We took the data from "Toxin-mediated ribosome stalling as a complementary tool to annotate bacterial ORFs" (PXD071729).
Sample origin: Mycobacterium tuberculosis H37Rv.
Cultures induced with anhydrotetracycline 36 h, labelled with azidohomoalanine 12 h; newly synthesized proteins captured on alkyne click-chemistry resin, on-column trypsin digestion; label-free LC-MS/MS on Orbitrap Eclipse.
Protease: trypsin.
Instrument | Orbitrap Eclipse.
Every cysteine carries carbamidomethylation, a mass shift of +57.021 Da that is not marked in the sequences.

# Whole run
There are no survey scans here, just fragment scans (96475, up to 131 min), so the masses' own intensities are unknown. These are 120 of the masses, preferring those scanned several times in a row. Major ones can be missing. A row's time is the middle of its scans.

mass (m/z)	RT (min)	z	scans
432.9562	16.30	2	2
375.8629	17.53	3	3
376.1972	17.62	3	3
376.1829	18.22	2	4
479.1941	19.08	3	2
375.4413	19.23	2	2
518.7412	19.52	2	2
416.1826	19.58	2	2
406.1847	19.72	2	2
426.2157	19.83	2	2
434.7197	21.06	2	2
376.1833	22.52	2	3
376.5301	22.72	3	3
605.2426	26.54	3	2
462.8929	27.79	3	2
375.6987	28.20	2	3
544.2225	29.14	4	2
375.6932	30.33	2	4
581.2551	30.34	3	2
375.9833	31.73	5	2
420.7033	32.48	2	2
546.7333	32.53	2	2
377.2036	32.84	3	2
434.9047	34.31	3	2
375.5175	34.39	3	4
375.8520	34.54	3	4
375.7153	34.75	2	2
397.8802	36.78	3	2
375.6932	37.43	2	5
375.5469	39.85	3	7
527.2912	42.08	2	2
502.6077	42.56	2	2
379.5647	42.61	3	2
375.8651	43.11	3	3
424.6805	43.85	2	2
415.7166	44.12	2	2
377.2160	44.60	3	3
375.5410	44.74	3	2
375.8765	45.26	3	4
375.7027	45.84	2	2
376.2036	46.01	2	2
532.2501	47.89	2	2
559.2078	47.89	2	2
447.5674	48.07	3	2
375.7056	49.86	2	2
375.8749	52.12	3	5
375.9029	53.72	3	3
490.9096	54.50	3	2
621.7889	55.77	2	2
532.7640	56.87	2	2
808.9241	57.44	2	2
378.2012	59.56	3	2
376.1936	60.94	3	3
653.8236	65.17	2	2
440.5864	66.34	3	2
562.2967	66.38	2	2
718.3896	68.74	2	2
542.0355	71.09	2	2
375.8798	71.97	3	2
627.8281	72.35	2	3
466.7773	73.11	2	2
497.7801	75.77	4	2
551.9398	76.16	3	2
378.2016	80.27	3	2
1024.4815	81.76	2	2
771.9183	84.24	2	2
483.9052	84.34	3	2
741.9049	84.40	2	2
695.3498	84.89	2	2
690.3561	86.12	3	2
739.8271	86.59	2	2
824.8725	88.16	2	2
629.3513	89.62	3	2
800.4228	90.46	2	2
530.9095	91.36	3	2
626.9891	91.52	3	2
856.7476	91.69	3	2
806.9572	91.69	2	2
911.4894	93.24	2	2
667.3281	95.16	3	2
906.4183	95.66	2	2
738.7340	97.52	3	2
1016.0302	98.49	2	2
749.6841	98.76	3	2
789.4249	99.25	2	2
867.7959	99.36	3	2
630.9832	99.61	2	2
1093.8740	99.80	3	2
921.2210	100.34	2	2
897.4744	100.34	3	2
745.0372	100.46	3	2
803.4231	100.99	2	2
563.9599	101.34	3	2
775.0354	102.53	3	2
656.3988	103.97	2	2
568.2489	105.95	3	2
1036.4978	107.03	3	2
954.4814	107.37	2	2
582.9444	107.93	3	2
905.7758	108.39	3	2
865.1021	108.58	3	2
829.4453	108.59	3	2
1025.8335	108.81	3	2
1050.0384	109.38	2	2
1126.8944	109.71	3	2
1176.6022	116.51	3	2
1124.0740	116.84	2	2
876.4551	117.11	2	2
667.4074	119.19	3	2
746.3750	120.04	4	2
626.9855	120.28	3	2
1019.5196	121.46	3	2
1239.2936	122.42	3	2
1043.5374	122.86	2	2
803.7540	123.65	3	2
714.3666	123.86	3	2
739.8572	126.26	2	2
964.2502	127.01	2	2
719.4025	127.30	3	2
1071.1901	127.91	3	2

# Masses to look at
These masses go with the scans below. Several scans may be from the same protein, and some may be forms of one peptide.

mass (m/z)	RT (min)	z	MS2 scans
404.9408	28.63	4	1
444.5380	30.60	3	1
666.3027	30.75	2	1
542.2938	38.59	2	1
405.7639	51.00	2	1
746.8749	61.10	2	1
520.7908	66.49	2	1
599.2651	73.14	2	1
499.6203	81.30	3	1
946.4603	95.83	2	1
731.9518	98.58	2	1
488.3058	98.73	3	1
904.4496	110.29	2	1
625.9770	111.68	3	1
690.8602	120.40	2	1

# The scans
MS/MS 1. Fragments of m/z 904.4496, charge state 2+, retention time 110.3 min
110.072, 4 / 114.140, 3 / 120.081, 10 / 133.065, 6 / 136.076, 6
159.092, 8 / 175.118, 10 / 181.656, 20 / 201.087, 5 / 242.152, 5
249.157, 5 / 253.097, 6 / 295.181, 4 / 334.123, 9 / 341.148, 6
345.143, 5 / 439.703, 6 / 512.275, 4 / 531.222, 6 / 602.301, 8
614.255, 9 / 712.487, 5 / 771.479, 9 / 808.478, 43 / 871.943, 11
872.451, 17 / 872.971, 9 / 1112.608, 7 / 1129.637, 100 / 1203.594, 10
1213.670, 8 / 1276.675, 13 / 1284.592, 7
Suggested sequence: SGAEWM[Oxidation]PNFIELLQR isolated at M+1
Estimated probability: 85%
Lower-ranked matches: something unlisted, 15%
Interpreted peaks: 120.081 -> Imm-F; 159.092 -> Imm-W; 175.118 -> y1; 201.087 -> internal AE; 242.152 -> internal LQ; 334.123 -> internal WM[Oxidation]; 345.143 -> b4; 531.222 -> b5; 614.255 -> b6-CH4SO; 771.479 -> y6; 1112.608 -> y9-NH3; 1129.637 -> y9; 1276.675 -> y10

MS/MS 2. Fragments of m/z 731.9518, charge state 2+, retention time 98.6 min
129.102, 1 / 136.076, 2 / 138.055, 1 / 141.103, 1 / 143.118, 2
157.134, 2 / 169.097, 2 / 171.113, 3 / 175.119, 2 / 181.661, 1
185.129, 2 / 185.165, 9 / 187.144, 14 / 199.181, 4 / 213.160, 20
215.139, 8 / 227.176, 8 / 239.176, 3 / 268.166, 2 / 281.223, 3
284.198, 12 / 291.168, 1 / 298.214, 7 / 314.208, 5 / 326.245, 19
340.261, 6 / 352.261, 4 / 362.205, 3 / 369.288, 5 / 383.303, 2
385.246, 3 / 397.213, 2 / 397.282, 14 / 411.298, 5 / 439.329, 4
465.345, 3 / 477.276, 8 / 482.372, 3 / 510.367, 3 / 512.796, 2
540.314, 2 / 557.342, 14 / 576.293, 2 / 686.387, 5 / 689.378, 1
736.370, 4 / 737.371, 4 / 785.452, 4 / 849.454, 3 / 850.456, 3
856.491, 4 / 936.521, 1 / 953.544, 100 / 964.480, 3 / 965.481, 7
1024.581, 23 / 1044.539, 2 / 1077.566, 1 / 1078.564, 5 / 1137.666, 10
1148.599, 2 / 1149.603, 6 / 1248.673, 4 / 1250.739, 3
Suggested sequence: VLLLAPAVEPALTR
Estimated probability: 99%
Interpreted peaks: 141.103 -> internal AP-CO; 143.118 -> internal AV-CO; 157.134 -> internal LA-CO; 169.097 -> internal AP; 171.113 -> internal AV; 175.119 -> y1; 185.129 -> internal LA; 185.165 -> a2; 187.144 -> internal LT-CO; 199.181 -> internal LL-CO; 213.160 -> b2; 215.139 -> internal LT; 227.176 -> internal LL; 268.166 -> internal PAV; 298.214 -> internal LLA; 326.245 -> b3; 340.261 -> internal LLL; 411.298 -> internal LLLA; 439.329 -> b4; 477.276 -> y9^2; 482.372 -> a5; 510.367 -> b5; 512.796 -> y10^2; 540.314 -> y5-NH3; 557.342 -> y5; 686.387 -> y6; 785.452 -> y7; 856.491 -> y8; 936.521 -> y9-NH3; 953.544 -> y9; 1024.581 -> y10; 1137.666 -> y11; 1250.739 -> y12

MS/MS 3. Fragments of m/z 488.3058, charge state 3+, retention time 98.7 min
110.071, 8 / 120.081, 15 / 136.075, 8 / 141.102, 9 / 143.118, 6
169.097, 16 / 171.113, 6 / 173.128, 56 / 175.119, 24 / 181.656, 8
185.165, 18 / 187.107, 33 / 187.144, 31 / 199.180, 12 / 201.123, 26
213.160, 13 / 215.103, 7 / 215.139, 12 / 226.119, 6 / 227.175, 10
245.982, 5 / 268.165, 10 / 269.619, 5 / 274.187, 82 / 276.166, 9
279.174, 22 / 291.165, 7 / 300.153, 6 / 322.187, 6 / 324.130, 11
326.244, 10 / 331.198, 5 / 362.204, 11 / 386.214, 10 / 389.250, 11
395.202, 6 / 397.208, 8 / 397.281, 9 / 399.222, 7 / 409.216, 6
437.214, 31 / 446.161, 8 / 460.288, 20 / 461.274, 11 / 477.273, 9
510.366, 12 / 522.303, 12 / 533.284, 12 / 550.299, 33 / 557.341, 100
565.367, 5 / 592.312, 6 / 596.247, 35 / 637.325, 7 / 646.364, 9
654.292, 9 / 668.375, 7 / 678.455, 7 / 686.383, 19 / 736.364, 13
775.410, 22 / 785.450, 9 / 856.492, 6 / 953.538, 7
The same neutral mass as scan 2, at another charge and at about the same time. Recurring here: that scan's b5, y1, y5, y6, y7, y8, y9 and y9^2.
Suggested sequence: VLLLAPAVEPALTR
Estimated probability: 99%
Interpreted peaks: 175.119 -> y1; 185.165 -> a2; 213.160 -> b2; 268.165 -> internal PAV; 276.166 -> y2; 279.174 -> y5^2; 300.153 -> internal AVE; 326.244 -> b3; 389.250 -> y3; 397.208 -> internal PAVE; 460.288 -> y4; 477.273 -> y9^2; 510.366 -> b5; 557.341 -> y5; 668.375 -> y6-H2O; 678.455 -> b7; 686.383 -> y6; 785.450 -> y7; 856.492 -> y8; 953.538 -> y9
Likely also present: TIVALDLGSMVAGSK, charge 3, m/z 487.94; its peaks: 215.139 -> b2; 291.165 -> y3; 362.204 -> y4; 461.274 -> y5; 592.312 -> y6; 736.364 -> y8

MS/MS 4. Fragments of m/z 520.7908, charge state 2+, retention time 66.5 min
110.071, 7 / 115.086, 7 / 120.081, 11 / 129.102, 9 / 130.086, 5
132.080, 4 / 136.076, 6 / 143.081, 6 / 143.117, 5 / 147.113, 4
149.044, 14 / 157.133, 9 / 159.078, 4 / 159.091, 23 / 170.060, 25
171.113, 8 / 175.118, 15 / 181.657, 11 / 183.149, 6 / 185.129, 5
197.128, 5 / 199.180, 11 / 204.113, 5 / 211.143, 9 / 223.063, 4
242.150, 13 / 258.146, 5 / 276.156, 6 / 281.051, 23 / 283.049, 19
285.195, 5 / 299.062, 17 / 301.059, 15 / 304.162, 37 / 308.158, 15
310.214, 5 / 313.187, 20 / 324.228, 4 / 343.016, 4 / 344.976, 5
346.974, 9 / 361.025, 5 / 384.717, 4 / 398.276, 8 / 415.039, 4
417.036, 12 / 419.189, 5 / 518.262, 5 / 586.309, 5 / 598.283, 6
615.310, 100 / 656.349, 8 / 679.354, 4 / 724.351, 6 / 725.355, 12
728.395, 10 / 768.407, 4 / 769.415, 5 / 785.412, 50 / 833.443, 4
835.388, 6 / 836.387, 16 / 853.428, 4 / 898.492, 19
Suggested sequence: AALGLPVDER
Estimated probability: 99%
Interpreted peaks: 115.086 -> a2; 143.081 -> b2; 143.117 -> internal LG-CO; 157.133 -> internal AL-CO; 171.113 -> internal LG; 175.118 -> y1; 183.149 -> internal LP-CO; 185.129 -> internal AL; 197.128 -> internal PV; 211.143 -> internal LP; 242.150 -> internal ALG; 304.162 -> y2; 308.158 -> y5^2; 310.214 -> internal LPV; 313.187 -> b4; 419.189 -> y3; 518.262 -> y4; 598.283 -> y5-NH3; 615.310 -> y5; 728.395 -> y6; 785.412 -> y7; 898.492 -> y8

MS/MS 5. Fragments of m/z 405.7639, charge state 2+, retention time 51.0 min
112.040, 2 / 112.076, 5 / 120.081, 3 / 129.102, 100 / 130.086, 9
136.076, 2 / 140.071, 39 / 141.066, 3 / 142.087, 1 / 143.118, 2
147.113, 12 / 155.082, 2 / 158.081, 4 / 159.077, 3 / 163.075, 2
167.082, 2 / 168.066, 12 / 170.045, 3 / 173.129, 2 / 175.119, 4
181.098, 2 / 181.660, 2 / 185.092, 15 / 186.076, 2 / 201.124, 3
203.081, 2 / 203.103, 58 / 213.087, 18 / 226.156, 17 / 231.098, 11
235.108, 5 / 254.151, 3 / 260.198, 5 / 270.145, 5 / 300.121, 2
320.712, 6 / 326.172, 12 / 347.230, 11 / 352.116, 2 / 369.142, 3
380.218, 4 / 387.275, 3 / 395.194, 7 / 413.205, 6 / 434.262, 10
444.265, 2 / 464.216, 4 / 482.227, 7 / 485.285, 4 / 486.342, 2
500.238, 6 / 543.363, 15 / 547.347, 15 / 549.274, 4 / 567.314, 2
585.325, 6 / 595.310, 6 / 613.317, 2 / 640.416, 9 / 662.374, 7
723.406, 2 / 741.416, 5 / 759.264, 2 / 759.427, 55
Suggested sequence: VAPGVLVR
Estimated probability: 90%
Interpreted peaks: 143.118 -> a2; 175.119 -> y1; 320.712 -> y6^2; 387.275 -> y3; 486.342 -> y4; 543.363 -> y5; 640.416 -> y6
Likely also present: TEPKPDLSSLK, charge 3, m/z 405.56; its peaks: 147.113 -> y1; 231.098 -> b2; 260.198 -> y2; 347.230 -> y3; 434.262 -> y4; 547.347 -> y5; 662.374 -> y6; 759.427 -> y7

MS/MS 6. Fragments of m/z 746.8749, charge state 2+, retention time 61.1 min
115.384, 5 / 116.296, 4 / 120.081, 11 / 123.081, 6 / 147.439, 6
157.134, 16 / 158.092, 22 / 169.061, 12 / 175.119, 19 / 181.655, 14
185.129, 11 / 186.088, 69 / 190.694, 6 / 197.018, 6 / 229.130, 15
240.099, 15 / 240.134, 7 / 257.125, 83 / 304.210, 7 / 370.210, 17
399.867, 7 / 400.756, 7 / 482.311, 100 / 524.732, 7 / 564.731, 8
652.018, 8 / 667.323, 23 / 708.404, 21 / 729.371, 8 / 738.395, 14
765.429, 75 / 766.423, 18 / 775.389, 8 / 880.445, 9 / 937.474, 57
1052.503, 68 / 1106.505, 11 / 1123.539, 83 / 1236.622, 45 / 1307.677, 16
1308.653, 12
Suggested sequence: NAALADGDGPEPPLR
Estimated probability: 99%
Interpreted peaks: 157.134 -> internal AL-CO; 158.092 -> a2; 169.061 -> b2-NH3; 175.119 -> y1; 185.129 -> internal AL; 186.088 -> b2; 229.130 -> a3; 240.099 -> b3-NH3; 257.125 -> b3; 370.210 -> b4; 482.311 -> y4; 708.404 -> y6; 765.429 -> y7; 880.445 -> y8; 937.474 -> y9; 1052.503 -> y10; 1106.505 -> y11-NH3; 1123.539 -> y11; 1236.622 -> y12

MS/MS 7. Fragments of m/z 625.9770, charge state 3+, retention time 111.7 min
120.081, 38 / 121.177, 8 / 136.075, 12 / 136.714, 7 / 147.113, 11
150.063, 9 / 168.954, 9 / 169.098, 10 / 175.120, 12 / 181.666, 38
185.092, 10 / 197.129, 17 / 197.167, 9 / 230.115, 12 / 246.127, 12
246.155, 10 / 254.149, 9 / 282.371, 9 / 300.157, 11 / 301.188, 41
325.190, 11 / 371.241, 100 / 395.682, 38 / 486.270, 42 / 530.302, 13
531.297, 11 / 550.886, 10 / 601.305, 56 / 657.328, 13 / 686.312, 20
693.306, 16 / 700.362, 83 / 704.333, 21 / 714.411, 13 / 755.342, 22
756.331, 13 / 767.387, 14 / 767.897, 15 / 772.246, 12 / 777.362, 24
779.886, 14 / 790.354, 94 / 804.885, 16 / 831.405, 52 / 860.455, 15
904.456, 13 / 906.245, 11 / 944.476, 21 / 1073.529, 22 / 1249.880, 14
Suggested sequence: EAVEQFVELMVDDPVR
Estimated probability: 99%
Interpreted peaks: 120.081 -> Imm-F; 175.120 -> y1; 197.129 -> internal PV; 300.157 -> b3; 371.241 -> y3; 486.270 -> y4; 601.305 -> y5; 686.312 -> b6-H2O; 700.362 -> y6; 704.333 -> b6; 779.886 -> y13-H2O^2; 831.405 -> y7; 944.476 -> y8; 1073.529 -> y9

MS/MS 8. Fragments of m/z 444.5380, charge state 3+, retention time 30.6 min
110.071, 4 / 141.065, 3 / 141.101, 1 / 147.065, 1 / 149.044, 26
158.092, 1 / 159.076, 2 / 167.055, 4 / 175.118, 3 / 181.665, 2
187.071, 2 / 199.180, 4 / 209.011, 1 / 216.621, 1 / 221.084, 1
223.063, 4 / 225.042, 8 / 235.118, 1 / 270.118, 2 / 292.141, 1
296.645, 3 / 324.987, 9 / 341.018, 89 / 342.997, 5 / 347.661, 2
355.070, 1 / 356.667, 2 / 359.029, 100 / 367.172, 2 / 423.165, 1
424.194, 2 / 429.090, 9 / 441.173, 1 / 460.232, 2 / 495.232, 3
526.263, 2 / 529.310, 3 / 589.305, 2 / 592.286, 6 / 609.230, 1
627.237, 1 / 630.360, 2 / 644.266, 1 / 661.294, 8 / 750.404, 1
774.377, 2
Suggested sequence: GESEHSIPAGPHN
Estimated probability: 90%
Interpreted peaks: 110.071 -> Imm-H; 159.076 -> a2; 187.071 -> b2; 270.118 -> y2; 296.645 -> y6^2; 367.172 -> y3; 424.194 -> y4; 495.232 -> y5; 592.286 -> y6; 609.230 -> b6-H2O; 627.237 -> b6; 774.377 -> y8-H2O

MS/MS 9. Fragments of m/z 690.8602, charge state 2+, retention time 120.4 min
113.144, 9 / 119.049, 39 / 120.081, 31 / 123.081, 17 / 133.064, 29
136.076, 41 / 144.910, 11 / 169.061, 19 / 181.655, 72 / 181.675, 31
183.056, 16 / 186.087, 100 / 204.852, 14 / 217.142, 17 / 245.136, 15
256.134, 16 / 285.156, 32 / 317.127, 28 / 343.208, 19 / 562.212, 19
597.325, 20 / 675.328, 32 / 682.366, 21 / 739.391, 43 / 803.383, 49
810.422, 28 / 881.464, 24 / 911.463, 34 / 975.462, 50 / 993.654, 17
Suggested sequence: unassigned

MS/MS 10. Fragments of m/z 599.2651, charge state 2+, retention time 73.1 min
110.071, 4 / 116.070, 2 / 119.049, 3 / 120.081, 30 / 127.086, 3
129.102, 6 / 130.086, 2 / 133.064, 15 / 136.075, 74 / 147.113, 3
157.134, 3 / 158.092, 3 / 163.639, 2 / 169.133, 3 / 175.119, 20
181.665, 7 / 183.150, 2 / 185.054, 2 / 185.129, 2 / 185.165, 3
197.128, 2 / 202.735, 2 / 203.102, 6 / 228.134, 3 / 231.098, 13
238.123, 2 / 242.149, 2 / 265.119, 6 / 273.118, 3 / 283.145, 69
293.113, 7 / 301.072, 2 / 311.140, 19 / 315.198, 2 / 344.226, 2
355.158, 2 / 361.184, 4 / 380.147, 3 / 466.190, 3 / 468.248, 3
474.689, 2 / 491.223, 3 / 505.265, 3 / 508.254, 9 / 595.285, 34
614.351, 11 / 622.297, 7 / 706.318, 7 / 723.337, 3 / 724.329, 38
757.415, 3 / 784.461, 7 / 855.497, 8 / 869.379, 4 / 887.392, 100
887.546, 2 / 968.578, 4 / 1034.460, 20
Suggested sequence: YFYESFADR
Estimated probability: 99%
Interpreted peaks: 120.081 -> Imm-F; 136.075 -> Imm-Y; 158.092 -> y1-NH3; 175.119 -> y1; 265.119 -> internal YE-CO; 273.118 -> y2-NH3; 283.145 -> a2; 293.113 -> internal YE; 311.140 -> b2; 361.184 -> y3; 380.147 -> internal YES; 491.223 -> y4-NH3; 508.254 -> y4; 595.285 -> y5; 706.318 -> y6-H2O; 724.329 -> y6; 869.379 -> y7-H2O; 887.392 -> y7; 1034.460 -> y8
Likely also present: TELAGLPQEIK, charge 2, m/z 599.84; its peaks: 147.113 -> y1; 231.098 -> b2; 614.351 -> y5; 784.461 -> y7; 855.497 -> y8; 968.578 -> y9

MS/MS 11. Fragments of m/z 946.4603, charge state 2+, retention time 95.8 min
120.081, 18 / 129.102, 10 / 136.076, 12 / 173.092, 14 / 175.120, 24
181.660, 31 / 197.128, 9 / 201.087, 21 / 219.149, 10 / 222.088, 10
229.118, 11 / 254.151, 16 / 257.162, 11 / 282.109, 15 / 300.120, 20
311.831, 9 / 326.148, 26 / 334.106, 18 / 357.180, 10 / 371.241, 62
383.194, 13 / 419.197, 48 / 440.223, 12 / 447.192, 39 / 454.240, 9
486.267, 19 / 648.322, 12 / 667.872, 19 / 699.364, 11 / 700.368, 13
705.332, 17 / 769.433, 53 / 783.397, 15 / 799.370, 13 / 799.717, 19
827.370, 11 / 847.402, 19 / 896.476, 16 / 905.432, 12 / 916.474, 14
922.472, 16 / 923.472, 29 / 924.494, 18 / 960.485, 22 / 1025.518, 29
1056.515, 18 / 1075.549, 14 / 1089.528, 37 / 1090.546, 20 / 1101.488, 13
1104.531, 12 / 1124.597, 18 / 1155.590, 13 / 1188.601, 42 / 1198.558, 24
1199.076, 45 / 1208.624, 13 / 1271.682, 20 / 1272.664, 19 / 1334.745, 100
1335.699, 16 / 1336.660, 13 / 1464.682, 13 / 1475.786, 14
Compared with scan 7, the neutral mass is about 16.00 Da heavier. The peaks in common include that scan's y1, y3, y4 and y6. Moved by the same mass: scan 7's y7 to 847.402, y8 to 960.485, y9 to 1089.528.
Suggested sequence: EAVEQFVELM[Oxidation]VDDPVR
Estimated probability: 99%
Interpreted peaks: 120.081 -> Imm-F; 173.092 -> a2; 175.120 -> y1; 201.087 -> b2; 257.162 -> y2-NH3; 357.180 -> internal VEQ; 371.241 -> y3; 486.267 -> y4; 700.368 -> y6; 783.397 -> y7-CH4SO; 847.402 -> y7; 960.485 -> y8; 1089.528 -> y9; 1124.597 -> y10-CH4SO; 1188.601 -> y10

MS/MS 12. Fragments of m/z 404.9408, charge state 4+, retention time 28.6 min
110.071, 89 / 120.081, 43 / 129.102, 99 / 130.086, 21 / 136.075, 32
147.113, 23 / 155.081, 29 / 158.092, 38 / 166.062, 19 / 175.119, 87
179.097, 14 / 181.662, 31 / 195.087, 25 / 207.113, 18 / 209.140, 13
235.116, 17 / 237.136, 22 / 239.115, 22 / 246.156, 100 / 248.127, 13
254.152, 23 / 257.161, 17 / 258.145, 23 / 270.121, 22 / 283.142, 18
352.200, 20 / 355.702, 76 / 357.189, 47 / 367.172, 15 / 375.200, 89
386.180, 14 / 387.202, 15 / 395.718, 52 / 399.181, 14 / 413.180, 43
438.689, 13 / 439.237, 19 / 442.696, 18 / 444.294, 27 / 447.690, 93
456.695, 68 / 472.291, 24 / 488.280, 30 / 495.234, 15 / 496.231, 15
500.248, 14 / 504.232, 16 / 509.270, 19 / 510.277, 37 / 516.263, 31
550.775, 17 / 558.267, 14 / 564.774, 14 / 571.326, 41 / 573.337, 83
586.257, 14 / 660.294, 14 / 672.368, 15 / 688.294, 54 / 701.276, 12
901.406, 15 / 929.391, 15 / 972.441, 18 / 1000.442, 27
Relative to scan 8, this peptide measures about 285.14 Da heavier. The peaks in common include that scan's y2, y3 and y5.
Suggested sequence: ERGESEHSIPAGPHN
Estimated probability: 90%
Interpreted peaks: 110.071 -> Imm-H; 270.121 -> y2; 367.172 -> y3; 413.180 -> b7^2; 447.690 -> b8-H2O^2; 456.695 -> b8^2; 495.234 -> y5; 504.232 -> b9-H2O^2; 660.294 -> a6; 688.294 -> b6

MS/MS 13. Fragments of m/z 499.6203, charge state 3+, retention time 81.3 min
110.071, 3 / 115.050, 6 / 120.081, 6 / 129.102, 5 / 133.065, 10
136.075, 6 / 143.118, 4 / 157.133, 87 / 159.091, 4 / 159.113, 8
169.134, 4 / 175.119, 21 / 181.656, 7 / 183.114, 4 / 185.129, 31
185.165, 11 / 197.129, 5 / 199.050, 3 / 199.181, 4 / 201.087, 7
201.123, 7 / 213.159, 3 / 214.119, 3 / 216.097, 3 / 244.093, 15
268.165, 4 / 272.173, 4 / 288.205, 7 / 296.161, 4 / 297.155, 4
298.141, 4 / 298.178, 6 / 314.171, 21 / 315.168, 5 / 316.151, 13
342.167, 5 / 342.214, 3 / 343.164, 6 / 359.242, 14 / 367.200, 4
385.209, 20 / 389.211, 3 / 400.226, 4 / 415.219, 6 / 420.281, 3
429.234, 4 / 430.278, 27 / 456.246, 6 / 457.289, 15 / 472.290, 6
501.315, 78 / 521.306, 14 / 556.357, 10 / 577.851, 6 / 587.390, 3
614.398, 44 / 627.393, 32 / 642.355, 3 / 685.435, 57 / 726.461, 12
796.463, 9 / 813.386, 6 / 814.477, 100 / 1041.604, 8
Suggested sequence: GGEVISDLVAVGKPR
Estimated probability: 99%
Interpreted peaks: 115.050 -> b2; 175.119 -> y1; 216.097 -> a3; 244.093 -> b3; 272.173 -> y2; 315.168 -> a4; 343.164 -> b4; 420.281 -> y8^2; 456.246 -> b5; 457.289 -> y4; 521.306 -> y10^2; 556.357 -> y5; 577.851 -> y11^2; 627.393 -> y6; 726.461 -> y7; 1041.604 -> y10
Likely also present: AIEAIAAALR, charge 2, m/z 499.80; its peaks: 185.129 -> b2; 288.205 -> y2; 314.171 -> b3; 359.242 -> y3; 385.209 -> b4; 430.278 -> y4; 501.315 -> y5; 614.398 -> y6; 685.435 -> y7; 814.477 -> y8

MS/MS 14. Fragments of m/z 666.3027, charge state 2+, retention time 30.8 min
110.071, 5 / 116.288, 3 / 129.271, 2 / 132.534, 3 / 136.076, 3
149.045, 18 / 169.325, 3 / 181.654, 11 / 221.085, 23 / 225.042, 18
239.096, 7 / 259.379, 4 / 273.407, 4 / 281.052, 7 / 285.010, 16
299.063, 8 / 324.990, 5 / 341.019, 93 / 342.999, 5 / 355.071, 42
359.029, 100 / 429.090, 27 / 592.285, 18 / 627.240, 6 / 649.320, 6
Suggested sequence: GESEHSIPAGPHN
Estimated probability: 60%
Lower-ranked matches: something unlisted, 40%
Interpreted peaks: 110.071 -> Imm-H; 592.285 -> y6; 627.240 -> b6

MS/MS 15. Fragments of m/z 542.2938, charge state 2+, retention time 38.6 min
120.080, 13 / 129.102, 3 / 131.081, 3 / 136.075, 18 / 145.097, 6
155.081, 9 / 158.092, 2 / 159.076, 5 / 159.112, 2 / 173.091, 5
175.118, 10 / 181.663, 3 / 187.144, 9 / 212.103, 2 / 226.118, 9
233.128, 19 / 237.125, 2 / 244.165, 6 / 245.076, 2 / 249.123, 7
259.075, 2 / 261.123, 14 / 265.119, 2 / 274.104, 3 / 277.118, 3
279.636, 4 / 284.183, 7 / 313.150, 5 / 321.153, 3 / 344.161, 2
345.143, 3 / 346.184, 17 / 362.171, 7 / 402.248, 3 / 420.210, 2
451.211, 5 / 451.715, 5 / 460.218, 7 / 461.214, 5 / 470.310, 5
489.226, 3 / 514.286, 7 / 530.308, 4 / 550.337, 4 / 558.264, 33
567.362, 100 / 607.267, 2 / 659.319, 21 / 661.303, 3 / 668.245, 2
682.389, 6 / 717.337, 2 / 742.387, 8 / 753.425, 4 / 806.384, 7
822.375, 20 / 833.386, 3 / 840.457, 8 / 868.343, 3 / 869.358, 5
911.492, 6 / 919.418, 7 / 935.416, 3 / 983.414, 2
Suggested sequence: ATASADPPVVR
Estimated probability: 99%
Interpreted peaks: 145.097 -> a2; 155.081 -> b2-H2O; 158.092 -> y1-NH3; 173.091 -> b2; 175.118 -> y1; 226.118 -> b3-H2O; 274.104 -> internal SAD; 284.183 -> y5^2; 313.150 -> b4-H2O; 345.143 -> internal ASAD; 470.310 -> y4; 550.337 -> y5-NH3; 567.362 -> y5; 682.389 -> y6; 753.425 -> y7; 840.457 -> y8; 911.492 -> y9

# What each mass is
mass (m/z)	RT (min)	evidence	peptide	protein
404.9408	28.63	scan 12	ERGESEHSIPAGPHN	Conserved protein (O53836)
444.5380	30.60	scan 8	GESEHSIPAGPHN	Conserved protein (O53836)
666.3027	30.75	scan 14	GESEHSIPAGPHN (uncertain)	Conserved protein (O53836), if the peptide is right
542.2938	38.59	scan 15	ATASADPPVVR	mshA
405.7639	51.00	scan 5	VAPGVLVR	mshA
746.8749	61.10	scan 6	NAALADGDGPEPPLR	mshA
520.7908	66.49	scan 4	AALGLPVDER	mshA
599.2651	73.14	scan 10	YFYESFADR	Conserved protein (O53836)
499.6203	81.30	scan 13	GGEVISDLVAVGKPR	mshA
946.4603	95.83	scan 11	EAVEQFVELM[Oxidation]VDDPVR	Conserved protein (O53836)
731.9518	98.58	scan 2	VLLLAPAVEPALTR	Conserved protein (O53836)
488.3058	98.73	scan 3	VLLLAPAVEPALTR	Conserved protein (O53836)
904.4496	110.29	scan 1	SGAEWM[Oxidation]PNFIELLQR isolated at M+1	Conserved protein (O53836)
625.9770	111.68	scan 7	EAVEQFVELMVDDPVR	Conserved protein (O53836)
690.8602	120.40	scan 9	unknown	-

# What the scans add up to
- Scans 1, 2, 3, 7, 8, 10, 11 and 12: 6 peptides of Conserved protein (Rv0825c, O53836). These scans cover residues 57-65, 92-107, 110-138 and 199-213 of its 213 residues. Scan 14 may belong here too.
- Scans 4, 5, 6, 13 and 15: 5 peptides of D-inositol 3-phosphate glycosyltransferase (mshA, P9WMY7). These scans cover residues 92-110, 185-199, 257-266 and 456-470 of its 480 residues.